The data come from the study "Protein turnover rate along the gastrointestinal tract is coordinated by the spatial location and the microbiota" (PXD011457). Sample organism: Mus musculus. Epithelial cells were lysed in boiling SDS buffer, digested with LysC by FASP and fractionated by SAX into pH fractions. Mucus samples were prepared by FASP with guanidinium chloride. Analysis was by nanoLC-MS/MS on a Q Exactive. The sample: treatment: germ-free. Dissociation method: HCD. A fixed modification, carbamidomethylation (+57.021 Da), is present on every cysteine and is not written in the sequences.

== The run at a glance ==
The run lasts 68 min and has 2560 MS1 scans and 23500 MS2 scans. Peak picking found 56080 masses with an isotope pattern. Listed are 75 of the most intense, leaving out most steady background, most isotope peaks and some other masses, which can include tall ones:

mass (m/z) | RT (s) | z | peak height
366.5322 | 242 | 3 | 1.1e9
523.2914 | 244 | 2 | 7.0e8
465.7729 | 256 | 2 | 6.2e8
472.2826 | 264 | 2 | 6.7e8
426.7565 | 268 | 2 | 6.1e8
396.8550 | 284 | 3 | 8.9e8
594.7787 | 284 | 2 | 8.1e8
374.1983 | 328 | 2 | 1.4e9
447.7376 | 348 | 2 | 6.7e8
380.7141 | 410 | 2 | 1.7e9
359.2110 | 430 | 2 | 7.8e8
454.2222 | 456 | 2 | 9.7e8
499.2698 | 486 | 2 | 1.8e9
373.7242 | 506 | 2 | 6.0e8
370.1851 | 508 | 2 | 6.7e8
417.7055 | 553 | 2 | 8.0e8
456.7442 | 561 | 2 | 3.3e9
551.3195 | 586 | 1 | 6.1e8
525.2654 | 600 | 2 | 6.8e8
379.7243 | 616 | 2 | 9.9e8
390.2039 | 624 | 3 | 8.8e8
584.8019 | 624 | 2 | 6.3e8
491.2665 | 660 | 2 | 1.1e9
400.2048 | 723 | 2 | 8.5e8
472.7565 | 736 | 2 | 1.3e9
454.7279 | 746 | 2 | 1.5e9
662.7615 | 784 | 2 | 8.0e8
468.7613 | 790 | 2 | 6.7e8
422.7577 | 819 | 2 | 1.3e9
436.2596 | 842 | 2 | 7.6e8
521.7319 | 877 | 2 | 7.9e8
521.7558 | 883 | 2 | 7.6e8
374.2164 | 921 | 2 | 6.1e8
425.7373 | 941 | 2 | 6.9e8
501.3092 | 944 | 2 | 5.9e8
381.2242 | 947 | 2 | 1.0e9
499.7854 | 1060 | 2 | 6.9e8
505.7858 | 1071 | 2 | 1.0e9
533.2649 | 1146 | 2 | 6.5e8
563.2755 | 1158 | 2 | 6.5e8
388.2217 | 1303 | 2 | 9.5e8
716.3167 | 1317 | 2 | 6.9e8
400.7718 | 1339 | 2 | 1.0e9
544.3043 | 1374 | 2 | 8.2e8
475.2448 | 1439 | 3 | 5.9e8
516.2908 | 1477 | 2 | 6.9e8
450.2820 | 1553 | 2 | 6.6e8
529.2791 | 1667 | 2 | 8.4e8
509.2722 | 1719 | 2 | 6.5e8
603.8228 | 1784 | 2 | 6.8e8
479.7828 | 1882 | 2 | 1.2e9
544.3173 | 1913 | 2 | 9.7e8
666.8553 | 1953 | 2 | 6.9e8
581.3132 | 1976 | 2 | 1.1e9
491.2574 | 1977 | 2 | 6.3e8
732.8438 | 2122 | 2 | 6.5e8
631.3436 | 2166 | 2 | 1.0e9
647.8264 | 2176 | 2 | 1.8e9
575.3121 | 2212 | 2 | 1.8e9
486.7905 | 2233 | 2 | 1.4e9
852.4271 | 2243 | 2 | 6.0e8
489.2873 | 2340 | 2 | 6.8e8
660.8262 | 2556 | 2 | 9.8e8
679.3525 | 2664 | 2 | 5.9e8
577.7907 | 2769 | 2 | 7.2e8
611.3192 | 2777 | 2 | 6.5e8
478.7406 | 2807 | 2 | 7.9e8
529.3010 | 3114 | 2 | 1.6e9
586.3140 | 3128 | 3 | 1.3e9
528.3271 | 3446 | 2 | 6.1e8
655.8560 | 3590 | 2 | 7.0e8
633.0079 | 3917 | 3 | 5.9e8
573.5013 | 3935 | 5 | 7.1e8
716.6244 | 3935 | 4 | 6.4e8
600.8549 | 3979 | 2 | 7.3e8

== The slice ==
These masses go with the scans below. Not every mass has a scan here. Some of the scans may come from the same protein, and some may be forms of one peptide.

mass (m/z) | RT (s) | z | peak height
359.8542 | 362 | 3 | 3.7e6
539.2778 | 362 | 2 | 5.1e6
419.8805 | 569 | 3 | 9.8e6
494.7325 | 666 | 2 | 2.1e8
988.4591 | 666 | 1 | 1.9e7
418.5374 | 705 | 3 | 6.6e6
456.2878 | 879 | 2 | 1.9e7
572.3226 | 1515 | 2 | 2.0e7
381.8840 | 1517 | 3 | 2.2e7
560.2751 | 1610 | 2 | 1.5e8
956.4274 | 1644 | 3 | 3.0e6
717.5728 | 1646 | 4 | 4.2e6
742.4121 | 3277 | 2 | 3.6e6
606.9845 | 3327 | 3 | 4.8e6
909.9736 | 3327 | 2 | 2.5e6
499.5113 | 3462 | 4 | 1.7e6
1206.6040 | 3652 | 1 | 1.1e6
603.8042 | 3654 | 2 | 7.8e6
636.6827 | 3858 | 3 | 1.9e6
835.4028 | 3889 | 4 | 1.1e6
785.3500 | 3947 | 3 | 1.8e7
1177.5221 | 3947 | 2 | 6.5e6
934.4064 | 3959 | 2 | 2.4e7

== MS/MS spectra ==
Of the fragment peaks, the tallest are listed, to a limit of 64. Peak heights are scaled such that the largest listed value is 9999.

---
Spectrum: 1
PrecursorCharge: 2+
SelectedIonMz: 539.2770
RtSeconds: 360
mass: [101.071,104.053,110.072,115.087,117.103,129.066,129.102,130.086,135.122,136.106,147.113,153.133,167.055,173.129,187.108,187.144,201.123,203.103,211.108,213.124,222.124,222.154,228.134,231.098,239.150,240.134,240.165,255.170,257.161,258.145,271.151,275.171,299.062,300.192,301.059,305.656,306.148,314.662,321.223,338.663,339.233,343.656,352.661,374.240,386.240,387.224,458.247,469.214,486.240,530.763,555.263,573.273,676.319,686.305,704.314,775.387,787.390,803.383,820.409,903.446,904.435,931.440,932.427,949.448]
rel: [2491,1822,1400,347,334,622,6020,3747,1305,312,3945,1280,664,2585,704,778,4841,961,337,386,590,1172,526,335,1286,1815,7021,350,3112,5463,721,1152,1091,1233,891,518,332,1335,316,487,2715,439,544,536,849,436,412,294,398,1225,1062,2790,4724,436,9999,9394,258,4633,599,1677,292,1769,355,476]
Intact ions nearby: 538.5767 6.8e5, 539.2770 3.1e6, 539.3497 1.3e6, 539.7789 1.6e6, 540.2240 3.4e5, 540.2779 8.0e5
Best hit: GGRGSASMVQK [99%]
Interpreted peaks:
* 147.113 = y_1
* 275.171 = y_2
* 374.240 = y_3
* 271.151 = b_3
* 486.240 = b_6
* 573.273 = b_7
* 704.314 = b_8
* 352.661 = b_8++
* 803.383 = b_9
* 931.440 = b_10
* 129.102 = y_1-H2O
* 130.086 = y_1-NH3
* 257.161 = y_2-H2O
* 258.145 = y_2-NH3
* 469.214 = b_6-NH3
* 555.263 = b_7-H2O
* 686.305 = b_8-H2O
* 343.656 = b_8-H2O++
* 458.247 = a_6
* 676.319 = a_8
* 775.387 = a_9
* 903.446 = a_10
* 530.763 = prec-NH3++
* 101.071 = immonium Q
* 104.053 = immonium M

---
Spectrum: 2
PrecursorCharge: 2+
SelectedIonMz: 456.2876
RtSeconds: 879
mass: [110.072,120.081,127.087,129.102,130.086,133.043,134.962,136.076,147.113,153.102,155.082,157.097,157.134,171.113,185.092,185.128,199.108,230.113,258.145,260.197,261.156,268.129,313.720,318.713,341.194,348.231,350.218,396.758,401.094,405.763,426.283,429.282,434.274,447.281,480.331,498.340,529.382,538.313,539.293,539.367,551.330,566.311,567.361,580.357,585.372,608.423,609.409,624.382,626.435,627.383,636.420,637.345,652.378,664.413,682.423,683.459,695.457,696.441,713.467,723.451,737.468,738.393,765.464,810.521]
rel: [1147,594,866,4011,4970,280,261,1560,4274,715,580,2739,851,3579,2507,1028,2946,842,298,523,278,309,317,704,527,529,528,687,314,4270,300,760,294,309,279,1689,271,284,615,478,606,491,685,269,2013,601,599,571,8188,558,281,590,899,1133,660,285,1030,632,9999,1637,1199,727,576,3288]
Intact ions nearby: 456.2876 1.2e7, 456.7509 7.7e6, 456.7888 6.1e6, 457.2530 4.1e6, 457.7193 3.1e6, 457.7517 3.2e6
Best hit: TPSPRIIK [99%]
Interpreted peaks:
* 147.113 = y_1
* 260.197 = y_2
* 529.382 = y_4
* 626.435 = y_5
* 313.720 = y_5++
* 713.467 = y_6
* 810.521 = y_7
* 405.763 = y_7++
* 199.108 = b_2
* 539.293 = b_5
* 652.378 = b_6
* 765.464 = b_7
* 129.102 = y_1-H2O
* 130.086 = y_1-NH3
* 609.409 = y_5-NH3
* 695.457 = y_6-H2O
* 696.441 = y_6-NH3
* 348.231 = y_6-H2O++
* 396.758 = y_7-H2O++
* 268.129 = b_3-H2O
* 171.113 = a_2
* 258.145 = a_3
* 624.382 = a_6
* 737.468 = a_7
* 447.281 = prec-H2O++
* 157.097 = internal PS-CO
* 185.092 = internal PS
* 341.194 = internal SPR
* 480.331 = internal PRII
* 551.330 = internal PSPRI
* 664.413 = internal PSPRII

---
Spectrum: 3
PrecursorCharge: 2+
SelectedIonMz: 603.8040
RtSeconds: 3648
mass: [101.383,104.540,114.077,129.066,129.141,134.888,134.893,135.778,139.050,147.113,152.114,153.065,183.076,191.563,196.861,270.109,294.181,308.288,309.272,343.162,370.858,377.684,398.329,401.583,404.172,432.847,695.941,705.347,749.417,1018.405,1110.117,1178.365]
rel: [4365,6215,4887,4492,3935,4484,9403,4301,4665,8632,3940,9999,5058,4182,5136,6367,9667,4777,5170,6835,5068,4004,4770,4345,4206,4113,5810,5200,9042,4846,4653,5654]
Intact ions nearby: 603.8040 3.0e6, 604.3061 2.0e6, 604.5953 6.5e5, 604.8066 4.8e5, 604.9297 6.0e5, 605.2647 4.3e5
Best hit: [Gln->pyro-Glu]-QASSTLDNLFK [99%]
Interpreted peaks:
* 147.113 = y_1
* 294.181 = y_2
* 749.417 = y_6
* 183.076 = b_2
* 270.109 = b_3
* 343.162 = internal LDN

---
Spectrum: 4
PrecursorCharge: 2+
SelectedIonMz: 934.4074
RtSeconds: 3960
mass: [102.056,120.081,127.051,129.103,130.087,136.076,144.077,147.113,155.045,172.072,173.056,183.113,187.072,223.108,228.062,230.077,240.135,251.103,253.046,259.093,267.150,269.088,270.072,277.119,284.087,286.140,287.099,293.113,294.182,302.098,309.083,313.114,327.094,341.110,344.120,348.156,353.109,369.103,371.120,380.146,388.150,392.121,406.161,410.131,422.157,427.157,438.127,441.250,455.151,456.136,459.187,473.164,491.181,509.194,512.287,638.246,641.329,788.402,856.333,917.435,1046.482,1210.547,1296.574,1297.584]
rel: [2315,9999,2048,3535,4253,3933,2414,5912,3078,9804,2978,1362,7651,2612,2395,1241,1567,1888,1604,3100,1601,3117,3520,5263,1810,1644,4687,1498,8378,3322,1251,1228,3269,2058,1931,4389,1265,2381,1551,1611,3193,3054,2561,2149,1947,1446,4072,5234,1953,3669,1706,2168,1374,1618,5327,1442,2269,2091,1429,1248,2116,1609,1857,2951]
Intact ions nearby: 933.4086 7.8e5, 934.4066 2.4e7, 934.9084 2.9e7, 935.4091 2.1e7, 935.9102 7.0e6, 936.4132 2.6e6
Best hit: NGDGEVSYEEFEAFFK [99%]
Interpreted peaks:
* 147.113 = y_1
* 294.182 = y_2
* 441.250 = y_3
* 512.287 = y_4
* 641.329 = y_5
* 788.402 = y_6
* 917.435 = y_7
* 1046.482 = y_8
* 1296.574 = y_10
* 172.072 = b_2
* 287.099 = b_3
* 344.120 = b_4
* 473.164 = b_5
* 129.103 = y_1-H2O
* 130.087 = y_1-NH3
* 155.045 = b_2-NH3
* 269.088 = b_3-H2O
* 270.072 = b_3-NH3
* 327.094 = b_4-NH3
* 455.151 = b_5-H2O
* 456.136 = b_5-NH3
* 144.077 = a_2
* 173.056 = internal GD
* 187.072 = internal GE
* 223.108 = internal SY-CO
* 230.077 = internal GDG
* 251.103 = internal SY
* 259.093 = internal EE
* 277.119 = internal EF
* 284.087 = internal DGE-H2O
* 286.140 = internal GEV
* 293.113 = internal YE
* 302.098 = internal DGE
* 348.156 = internal FEA
* 380.146 = internal SYE
* 388.150 = internal EEF-H2O
* 406.161 = internal EEF
* 422.157 = internal YEE
* 102.056 = immonium E
* 120.081 = immonium F
* 136.076 = immonium Y
* 1297.584 = y_10 isotope

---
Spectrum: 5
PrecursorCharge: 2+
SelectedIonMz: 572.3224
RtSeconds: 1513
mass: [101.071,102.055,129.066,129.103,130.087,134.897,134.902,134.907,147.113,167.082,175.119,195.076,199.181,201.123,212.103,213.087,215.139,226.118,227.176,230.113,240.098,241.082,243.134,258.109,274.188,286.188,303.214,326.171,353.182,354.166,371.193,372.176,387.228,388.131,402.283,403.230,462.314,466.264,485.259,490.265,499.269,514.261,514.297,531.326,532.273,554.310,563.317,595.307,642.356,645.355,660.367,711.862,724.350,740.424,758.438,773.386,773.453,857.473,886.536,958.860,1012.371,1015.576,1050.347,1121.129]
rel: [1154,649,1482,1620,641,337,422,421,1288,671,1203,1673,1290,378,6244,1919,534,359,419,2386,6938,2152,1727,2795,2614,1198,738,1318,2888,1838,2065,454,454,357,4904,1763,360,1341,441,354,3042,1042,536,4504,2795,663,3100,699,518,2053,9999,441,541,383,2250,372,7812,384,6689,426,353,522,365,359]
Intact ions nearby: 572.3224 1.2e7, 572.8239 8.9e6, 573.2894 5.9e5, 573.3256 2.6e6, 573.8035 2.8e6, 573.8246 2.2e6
Best hit: QELLEEVRK [99%]
Interpreted peaks:
* 147.113 = y_1
* 303.214 = y_2
* 402.283 = y_3
* 531.326 = y_4
* 660.367 = y_5
* 773.453 = y_6
* 387.228 = y_6++
* 886.536 = y_7
* 1015.576 = y_8
* 258.109 = b_2
* 371.193 = b_3
* 499.269 = b_8++
* 129.103 = y_1-H2O
* 130.087 = y_1-NH3
* 286.188 = y_2-NH3
* 514.297 = y_4-NH3
* 642.356 = y_5-H2O
* 240.098 = b_2-H2O
* 241.082 = b_2-NH3
* 353.182 = b_3-H2O
* 354.166 = b_3-NH3
* 466.264 = b_4-H2O
* 595.307 = b_5-H2O
* 724.350 = b_6-H2O
* 490.265 = b_8-H2O++
* 101.071 = a_1
* 230.113 = a_2
* 563.317 = prec-H2O++
* 199.181 = internal LL-CO
* 215.139 = internal EL-CO
* 227.176 = internal LL
* 243.134 = internal EL
* 372.176 = internal LEE
* 485.259 = internal ELLE
* 514.261 = internal EEVR
* 102.055 = immonium E

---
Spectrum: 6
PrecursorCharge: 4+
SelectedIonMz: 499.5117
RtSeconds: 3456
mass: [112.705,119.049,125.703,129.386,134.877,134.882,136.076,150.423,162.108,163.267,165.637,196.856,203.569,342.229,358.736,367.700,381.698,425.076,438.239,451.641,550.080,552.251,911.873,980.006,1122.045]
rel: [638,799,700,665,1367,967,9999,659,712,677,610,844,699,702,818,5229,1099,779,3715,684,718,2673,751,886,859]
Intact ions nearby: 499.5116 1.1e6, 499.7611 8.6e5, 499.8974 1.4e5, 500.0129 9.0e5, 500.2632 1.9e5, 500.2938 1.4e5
Best hit: REEHPLLYLYYEELK [60%]; alternatively something else [40%]
Interpreted peaks:
* 552.251 = b_4
* 381.698 = b_6++
* 438.239 = b_7++
* 136.076 = immonium Y

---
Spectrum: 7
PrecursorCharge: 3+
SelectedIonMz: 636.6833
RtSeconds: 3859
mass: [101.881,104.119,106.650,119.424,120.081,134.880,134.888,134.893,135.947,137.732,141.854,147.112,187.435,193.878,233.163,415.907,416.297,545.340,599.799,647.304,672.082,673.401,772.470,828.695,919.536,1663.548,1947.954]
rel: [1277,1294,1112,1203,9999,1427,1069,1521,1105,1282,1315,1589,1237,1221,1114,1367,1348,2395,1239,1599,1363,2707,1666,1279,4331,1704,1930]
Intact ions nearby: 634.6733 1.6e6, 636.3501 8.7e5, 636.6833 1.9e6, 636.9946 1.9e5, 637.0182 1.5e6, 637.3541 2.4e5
Best hit: M[Oxidation]KEEIIEVFVQELRK selected as M+1 [99%]
Interpreted peaks:
* 147.112 = y_1
* 416.297 = y_3
* 545.340 = y_4
* 673.401 = y_5
* 772.470 = y_6
* 919.536 = y_7
* 647.304 = b_5
* 120.081 = immonium F

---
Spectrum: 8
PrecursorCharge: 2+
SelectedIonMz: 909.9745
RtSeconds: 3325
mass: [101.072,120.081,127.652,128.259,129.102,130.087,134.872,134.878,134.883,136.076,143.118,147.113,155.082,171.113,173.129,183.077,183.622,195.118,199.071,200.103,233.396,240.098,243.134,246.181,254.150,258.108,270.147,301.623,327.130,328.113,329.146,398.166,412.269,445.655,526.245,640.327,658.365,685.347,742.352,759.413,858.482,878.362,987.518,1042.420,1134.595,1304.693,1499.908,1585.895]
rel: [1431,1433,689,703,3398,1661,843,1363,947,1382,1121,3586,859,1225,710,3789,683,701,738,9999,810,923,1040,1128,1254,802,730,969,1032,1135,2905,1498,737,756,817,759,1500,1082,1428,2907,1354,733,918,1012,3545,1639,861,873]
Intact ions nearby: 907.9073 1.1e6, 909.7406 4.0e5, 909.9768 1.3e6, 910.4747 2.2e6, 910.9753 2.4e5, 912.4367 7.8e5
Best hit: AQESVGIFEVTHQFVK [99%]
Interpreted peaks:
* 147.113 = y_1
* 246.181 = y_2
* 658.365 = y_5
* 759.413 = y_6
* 858.482 = y_7
* 987.518 = y_8
* 1134.595 = y_9
* 1304.693 = y_11
* 200.103 = b_2
* 329.146 = b_3
* 685.347 = b_7
* 129.102 = y_1-H2O
* 130.087 = y_1-NH3
* 183.077 = b_2-NH3
* 398.166 = b_4-H2O
* 143.118 = internal GI-CO
* 171.113 = internal GI
* 240.098 = internal QE-H2O
* 258.108 = internal QE
* 101.072 = immonium Q
* 120.081 = immonium F

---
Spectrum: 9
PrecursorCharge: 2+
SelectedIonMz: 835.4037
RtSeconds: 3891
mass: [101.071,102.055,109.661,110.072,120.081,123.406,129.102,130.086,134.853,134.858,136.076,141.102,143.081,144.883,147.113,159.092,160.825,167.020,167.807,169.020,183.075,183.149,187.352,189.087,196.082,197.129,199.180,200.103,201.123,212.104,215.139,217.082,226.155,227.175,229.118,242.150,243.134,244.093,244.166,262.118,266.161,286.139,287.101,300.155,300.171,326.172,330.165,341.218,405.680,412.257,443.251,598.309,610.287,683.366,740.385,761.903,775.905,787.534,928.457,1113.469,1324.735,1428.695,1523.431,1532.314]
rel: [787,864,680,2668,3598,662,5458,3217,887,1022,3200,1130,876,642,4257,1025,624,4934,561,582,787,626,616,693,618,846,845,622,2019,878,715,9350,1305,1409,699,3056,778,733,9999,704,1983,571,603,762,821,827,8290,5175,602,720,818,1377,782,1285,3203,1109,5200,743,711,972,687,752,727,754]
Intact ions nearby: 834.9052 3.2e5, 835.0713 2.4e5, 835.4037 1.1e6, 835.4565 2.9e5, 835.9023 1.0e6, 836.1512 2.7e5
Best hit: SELLLADYFEEDPK selected as M+1 [65%]; alternatively something else [35%]
Interpreted peaks:
* 147.113 = y_1
* 244.166 = y_2
* 1113.469 = y_9
* 217.082 = b_2
* 330.165 = b_3
* 443.251 = b_4
* 129.102 = y_1-H2O
* 130.086 = y_1-NH3
* 226.155 = y_2-H2O
* 189.087 = a_2
* 300.155 = internal LAD
* 102.055 = immonium E
* 120.081 = immonium F
* 136.076 = immonium Y

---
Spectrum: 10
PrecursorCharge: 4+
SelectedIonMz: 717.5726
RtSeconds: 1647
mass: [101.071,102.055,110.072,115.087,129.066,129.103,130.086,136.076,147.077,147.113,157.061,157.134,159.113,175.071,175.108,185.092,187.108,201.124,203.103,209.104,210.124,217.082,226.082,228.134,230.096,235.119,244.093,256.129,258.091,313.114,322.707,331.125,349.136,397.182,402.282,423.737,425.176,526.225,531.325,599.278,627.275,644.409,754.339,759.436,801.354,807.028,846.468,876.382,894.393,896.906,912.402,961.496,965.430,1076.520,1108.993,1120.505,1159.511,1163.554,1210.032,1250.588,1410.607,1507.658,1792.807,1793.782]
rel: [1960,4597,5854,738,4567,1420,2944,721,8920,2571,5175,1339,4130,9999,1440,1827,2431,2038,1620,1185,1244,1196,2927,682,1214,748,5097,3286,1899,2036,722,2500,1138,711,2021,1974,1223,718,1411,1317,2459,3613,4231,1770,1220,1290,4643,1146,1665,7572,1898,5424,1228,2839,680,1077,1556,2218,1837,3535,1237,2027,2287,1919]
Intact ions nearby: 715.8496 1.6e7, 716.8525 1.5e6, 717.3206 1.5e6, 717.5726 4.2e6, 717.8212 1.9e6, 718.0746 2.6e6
Best hit: SSSSVTTSEAHPSTPCSSDDSDLERVK selected as M+1 [99%]
Interpreted peaks:
* 147.113 = y_1
* 402.282 = y_3
* 531.325 = y_4
* 644.409 = y_5
* 322.707 = y_5++
* 759.436 = y_6
* 846.468 = y_7
* 423.737 = y_7++
* 961.496 = y_8
* 1076.520 = y_9
* 1163.554 = y_10
* 1250.588 = y_11
* 1410.607 = y_12
* 1507.658 = y_13
* 754.339 = y_13++
* 1792.807 = y_16
* 896.906 = y_16++
* 965.430 = y_17++
* 1108.993 = y_20++
* 1159.511 = y_21++
* 1210.032 = y_22++
* 807.028 = y_22+++
* 175.071 = b_2
* 349.136 = b_4
* 129.103 = y_1-H2O
* 130.086 = y_1-NH3
* 157.061 = b_2-H2O
* 244.093 = b_3-H2O
* 331.125 = b_4-H2O
* 147.077 = a_2
* 159.113 = internal SV-CO
* 175.108 = internal TT-CO
* 185.092 = internal PS
* 187.108 = internal SV
* 201.124 = internal VT
* 203.103 = internal TT
* 209.104 = internal AH
* 217.082 = internal SE
* 230.096 = internal PC-CO
* 235.119 = internal HP
* 258.091 = internal PC
* 425.176 = internal SEAH
* 102.055 = immonium E
* 110.072 = immonium H

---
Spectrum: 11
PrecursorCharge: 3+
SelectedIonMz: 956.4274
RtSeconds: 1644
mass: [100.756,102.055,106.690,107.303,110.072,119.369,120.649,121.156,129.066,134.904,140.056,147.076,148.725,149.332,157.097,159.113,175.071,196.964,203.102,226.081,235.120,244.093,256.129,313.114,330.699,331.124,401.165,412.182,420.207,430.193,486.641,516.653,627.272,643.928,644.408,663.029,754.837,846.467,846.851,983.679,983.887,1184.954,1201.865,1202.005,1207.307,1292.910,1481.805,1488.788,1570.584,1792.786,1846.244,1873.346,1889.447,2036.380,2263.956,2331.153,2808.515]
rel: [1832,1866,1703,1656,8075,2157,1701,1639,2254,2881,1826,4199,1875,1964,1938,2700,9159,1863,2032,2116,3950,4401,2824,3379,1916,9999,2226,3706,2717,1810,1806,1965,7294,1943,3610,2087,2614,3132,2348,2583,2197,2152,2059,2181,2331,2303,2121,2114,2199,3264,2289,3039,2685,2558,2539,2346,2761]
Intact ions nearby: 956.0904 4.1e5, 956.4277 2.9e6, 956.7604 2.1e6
Best hit: SSSSVTTSEAHPSTPCSSDDSDLERVK selected as M+1 [60%]; alternatively something else [40%]
Interpreted peaks:
* 644.408 = y_5
* 846.467 = y_7
* 1792.786 = y_16
* 175.071 = b_2
* 244.093 = b_3-H2O
* 331.124 = b_4-H2O
* 430.193 = b_5-H2O
* 147.076 = a_2
* 102.055 = immonium E
* 110.072 = immonium H

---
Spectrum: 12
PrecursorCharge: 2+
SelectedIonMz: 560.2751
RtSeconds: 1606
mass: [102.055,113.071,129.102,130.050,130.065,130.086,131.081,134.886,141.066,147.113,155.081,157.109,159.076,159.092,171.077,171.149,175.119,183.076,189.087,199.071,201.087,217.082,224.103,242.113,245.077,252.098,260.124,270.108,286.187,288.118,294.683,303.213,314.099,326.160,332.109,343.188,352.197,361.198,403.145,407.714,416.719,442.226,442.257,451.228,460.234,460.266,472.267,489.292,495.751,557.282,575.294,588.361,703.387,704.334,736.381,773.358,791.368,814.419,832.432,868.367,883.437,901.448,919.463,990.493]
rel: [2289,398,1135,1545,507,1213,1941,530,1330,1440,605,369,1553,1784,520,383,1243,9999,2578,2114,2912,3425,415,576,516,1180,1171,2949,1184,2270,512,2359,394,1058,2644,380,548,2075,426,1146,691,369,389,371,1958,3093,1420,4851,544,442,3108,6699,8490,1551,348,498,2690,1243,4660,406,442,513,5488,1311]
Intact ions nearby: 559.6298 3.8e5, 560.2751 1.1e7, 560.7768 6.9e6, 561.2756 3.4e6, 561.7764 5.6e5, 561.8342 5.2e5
Best hit: [Acetyl]-SASEDVWRK [99%]
Interpreted peaks:
* 147.113 = y_1
* 303.213 = y_2
* 489.292 = y_3
* 588.361 = y_4
* 294.683 = y_4++
* 703.387 = y_5
* 352.197 = y_5++
* 832.432 = y_6
* 416.719 = y_6++
* 919.463 = y_7
* 460.234 = y_7++
* 990.493 = y_8
* 495.751 = y_8++
* 130.050 = b_1
* 201.087 = b_2
* 288.118 = b_3
* 129.102 = y_1-H2O
* 130.086 = y_1-NH3
* 286.187 = y_2-NH3
* 472.267 = y_3-NH3
* 343.188 = y_5-H2O++
* 814.419 = y_6-H2O
* 407.714 = y_6-H2O++
* 901.448 = y_7-H2O
* 451.228 = y_7-H2O++
* 183.076 = b_2-H2O
* 270.108 = b_3-H2O
* 102.055 = a_1
* 260.124 = a_3
* 131.081 = internal AS-CO
* 141.066 = internal AS-H2O
* 159.076 = internal AS
* 189.087 = internal SE-CO
* 199.071 = internal SE-H2O
* 217.082 = internal SE
* 245.077 = internal ED
* 314.099 = internal SED-H2O
* 332.109 = internal SED
* 403.145 = internal ASED
* 442.257 = internal VWR
* 557.282 = internal DVWR
* 159.092 = immonium W

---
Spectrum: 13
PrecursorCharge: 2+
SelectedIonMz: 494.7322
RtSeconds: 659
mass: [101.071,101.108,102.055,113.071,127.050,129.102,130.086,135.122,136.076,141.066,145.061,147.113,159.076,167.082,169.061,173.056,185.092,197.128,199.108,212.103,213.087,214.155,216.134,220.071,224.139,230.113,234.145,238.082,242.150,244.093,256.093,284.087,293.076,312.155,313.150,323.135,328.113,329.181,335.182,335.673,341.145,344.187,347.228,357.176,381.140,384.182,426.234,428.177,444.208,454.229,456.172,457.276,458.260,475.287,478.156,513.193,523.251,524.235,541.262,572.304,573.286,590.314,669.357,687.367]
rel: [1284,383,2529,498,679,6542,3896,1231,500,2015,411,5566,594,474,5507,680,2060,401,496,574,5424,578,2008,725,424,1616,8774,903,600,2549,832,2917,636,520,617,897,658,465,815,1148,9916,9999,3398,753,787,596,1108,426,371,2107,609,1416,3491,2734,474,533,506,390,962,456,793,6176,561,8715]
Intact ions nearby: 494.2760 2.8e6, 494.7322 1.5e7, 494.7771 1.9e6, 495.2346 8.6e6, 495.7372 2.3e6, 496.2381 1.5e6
Best hit: EGDPDQLSK [99%]
Interpreted peaks:
* 147.113 = y_1
* 234.145 = y_2
* 347.228 = y_3
* 475.287 = y_4
* 590.314 = y_5
* 687.367 = y_6
* 344.187 = y_6++
* 129.102 = y_1-H2O
* 130.086 = y_1-NH3
* 216.134 = y_2-H2O
* 457.276 = y_4-H2O
* 458.260 = y_4-NH3
* 572.304 = y_5-H2O
* 573.286 = y_5-NH3
* 669.357 = y_6-H2O
* 335.182 = y_6-H2O++
* 335.673 = y_6-NH3++
* 169.061 = b_2-H2O
* 284.087 = b_3-H2O
* 381.140 = b_4-H2O
* 102.055 = a_1
* 159.076 = a_2
* 145.061 = internal GD-CO
* 173.056 = internal GD
* 185.092 = internal DP-CO
* 213.087 = internal DP
* 214.155 = internal QL-CO
* 242.150 = internal QL
* 244.093 = internal DQ
* 328.113 = internal DPD
* 329.181 = internal QLS
* 341.145 = internal PDQ
* 357.176 = internal DQL
* 444.208 = internal DQLS
* 454.229 = internal PDQL
* 456.172 = internal DPDQ
* 541.262 = internal PDQLS
* 101.071 = immonium Q
* 101.108 = immonium K

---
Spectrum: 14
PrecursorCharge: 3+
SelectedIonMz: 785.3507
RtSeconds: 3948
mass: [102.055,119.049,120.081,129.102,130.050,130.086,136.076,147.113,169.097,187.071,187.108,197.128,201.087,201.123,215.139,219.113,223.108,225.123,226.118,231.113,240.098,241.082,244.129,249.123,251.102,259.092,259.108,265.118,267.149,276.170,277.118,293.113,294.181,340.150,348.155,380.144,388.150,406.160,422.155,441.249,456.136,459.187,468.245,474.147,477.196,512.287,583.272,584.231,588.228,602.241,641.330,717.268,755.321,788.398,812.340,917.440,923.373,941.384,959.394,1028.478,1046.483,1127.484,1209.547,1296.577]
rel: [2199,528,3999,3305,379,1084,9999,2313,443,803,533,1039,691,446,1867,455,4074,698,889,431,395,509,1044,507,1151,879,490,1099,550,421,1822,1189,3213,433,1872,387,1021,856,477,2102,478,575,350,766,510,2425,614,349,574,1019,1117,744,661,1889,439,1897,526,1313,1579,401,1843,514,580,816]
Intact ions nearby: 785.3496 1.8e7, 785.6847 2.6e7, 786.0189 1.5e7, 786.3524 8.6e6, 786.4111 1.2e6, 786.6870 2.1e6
Against scan 4, this peptide measures about 486.23 Da heavier. Shared peaks include that scan's y_2, y_3, y_4, y_5, y_6, y_7, y_8 and y_10. Shifted by that mass: scan 4's b_5 to 959.394 (b_9 here).
Best hit: ELDKN[Deamidated]GDGEVSYEEFEAFFK [95%]
Interpreted peaks:
* 147.113 = y_1
* 294.181 = y_2
* 441.249 = y_3
* 512.287 = y_4
* 641.330 = y_5
* 788.398 = y_6
* 917.440 = y_7
* 1046.483 = y_8
* 1209.547 = y_9
* 1296.577 = y_10
* 959.394 = b_9
* 129.102 = y_1-H2O
* 130.086 = y_1-NH3
* 276.170 = y_2-H2O
* 1028.478 = y_8-H2O
* 225.123 = b_2-H2O
* 340.150 = b_3-H2O
* 468.245 = b_4-H2O
* 583.272 = b_5-H2O
* 755.321 = b_7-H2O
* 812.340 = b_8-H2O
* 941.384 = b_9-H2O
* 1127.484 = b_11-H2O
* 102.055 = a_1
* 215.139 = a_2
* 169.097 = internal VS-H2O
* 187.071 = internal GE
* 187.108 = internal VS
* 201.087 = internal EA
* 219.113 = internal AF
* 223.108 = internal SY-CO
* 241.082 = internal EE-H2O
* 244.129 = internal DK
* 249.123 = internal EF-CO
* 251.102 = internal SY
* 259.092 = internal EE
* 259.108 = internal EF-H2O
* 265.118 = internal YE-CO
* 277.118 = internal EF
* 293.113 = internal YE
* 348.155 = internal FEA
* 380.144 = internal SYE
* 388.150 = internal EEF-H2O
* 406.160 = internal EEF
* 422.155 = internal YEE
* 477.196 = internal EFEA
* 120.081 = immonium F
* 136.076 = immonium Y

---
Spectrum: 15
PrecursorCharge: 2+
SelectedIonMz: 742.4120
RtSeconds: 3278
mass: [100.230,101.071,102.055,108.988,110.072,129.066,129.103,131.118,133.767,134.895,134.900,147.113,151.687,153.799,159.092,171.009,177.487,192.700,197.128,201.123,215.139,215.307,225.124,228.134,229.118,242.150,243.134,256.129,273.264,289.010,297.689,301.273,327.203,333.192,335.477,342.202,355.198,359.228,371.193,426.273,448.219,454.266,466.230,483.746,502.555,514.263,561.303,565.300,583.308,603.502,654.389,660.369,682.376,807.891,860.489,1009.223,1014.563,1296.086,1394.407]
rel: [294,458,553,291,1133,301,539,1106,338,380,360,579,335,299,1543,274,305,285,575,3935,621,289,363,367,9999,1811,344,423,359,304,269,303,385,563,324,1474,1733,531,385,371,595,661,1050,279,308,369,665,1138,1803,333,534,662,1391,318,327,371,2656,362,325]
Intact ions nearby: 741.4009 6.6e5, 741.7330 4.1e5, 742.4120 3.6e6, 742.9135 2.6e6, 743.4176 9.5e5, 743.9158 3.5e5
Best hit: VELQPGTVVEVWK [99%]
Interpreted peaks:
* 147.113 = y_1
* 333.192 = y_2
* 561.303 = y_4
* 660.369 = y_5
* 860.489 = y_7
* 1014.563 = y_9
* 229.118 = b_2
* 342.202 = b_3
* 129.103 = y_1-H2O
* 201.123 = a_2
* 215.139 = internal EL-CO
* 225.124 = internal EL-H2O
* 242.150 = internal LQ
* 243.134 = internal EL
* 256.129 = internal PGT
* 355.198 = internal PGTV
* 371.193 = internal ELQ
* 454.266 = internal PGTVV
* 514.263 = internal VEVW
* 583.308 = internal PGTVVE
* 101.071 = immonium Q
* 102.055 = immonium E
* 159.092 = immonium W

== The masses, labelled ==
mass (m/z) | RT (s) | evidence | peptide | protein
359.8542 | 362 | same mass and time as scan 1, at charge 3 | GGRGSASMVQK | Czib
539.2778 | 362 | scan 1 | GGRGSASMVQK | Czib
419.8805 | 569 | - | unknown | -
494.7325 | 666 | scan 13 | EGDPDQLSK | S100g
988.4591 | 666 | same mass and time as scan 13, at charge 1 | EGDPDQLSK | S100g
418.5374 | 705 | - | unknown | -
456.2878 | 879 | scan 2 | TPSPRIIK | Sult1b1
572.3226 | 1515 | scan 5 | QELLEEVRK | Vasp
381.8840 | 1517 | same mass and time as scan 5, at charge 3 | QELLEEVRK | Vasp
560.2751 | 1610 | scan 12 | [Acetyl]-SASEDVWRK | Sult1b1
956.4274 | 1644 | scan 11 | SSSSVTTSEAHPSTPCSSDDSDLERVK selected as M+1 (uncertain) | Vasp, if the peptide is right
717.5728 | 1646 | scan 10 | SSSSVTTSEAHPSTPCSSDDSDLERVK selected as M+1 | Vasp
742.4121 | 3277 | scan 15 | VELQPGTVVEVWK | Hexb
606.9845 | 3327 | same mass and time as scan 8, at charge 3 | AQESVGIFEVTHQFVK | Czib
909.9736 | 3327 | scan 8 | AQESVGIFEVTHQFVK | Czib
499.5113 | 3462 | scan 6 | REEHPLLYLYYEELK (uncertain) | Sult1b1, if the peptide is right
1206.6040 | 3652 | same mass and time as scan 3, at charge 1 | [Gln->pyro-Glu]-QASSTLDNLFK | a variant or close relative of S100g
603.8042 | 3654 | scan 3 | [Gln->pyro-Glu]-QASSTLDNLFK | a variant or close relative of S100g
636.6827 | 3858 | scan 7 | M[Oxidation]KEEIIEVFVQELRK selected as M+1 | Vasp
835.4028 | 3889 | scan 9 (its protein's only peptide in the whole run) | SELLLADYFEEDPK selected as M+1 (uncertain) | Nostrin, if the peptide is right (rests on one peptide)
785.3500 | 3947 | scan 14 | ELDKN[Deamidated]GDGEVSYEEFEAFFK | S100g
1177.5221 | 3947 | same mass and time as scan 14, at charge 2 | ELDKN[Deamidated]GDGEVSYEEFEAFFK | S100g
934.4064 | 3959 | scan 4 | NGDGEVSYEEFEAFFK | S100g

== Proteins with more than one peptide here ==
- Scans 1 and 8: 2 peptides of CXXC motif containing zinc binding protein (Czib, Q8BHG2). These scans cover residues 56-66 and 144-159 of its 160 residues.
- Scans 2 and 12: 2 peptides of Sulfotransferase 1B1 (Sult1b1, Q9QWG7). These scans cover residues 2-10 and 100-107 of its 299 residues. Scan 6 may belong here too.
- Scans 3, 4, 13 and 14: 4 peptides of Protein S100-G (S100g, P97816) or of its close relatives.
- Scans 5, 7 and 10: 3 peptides of Vasodilator-stimulated phosphoprotein (Vasp, P70460). These scans cover residues 317-352 and 357-371 of its 375 residues. Scan 11 may belong here too.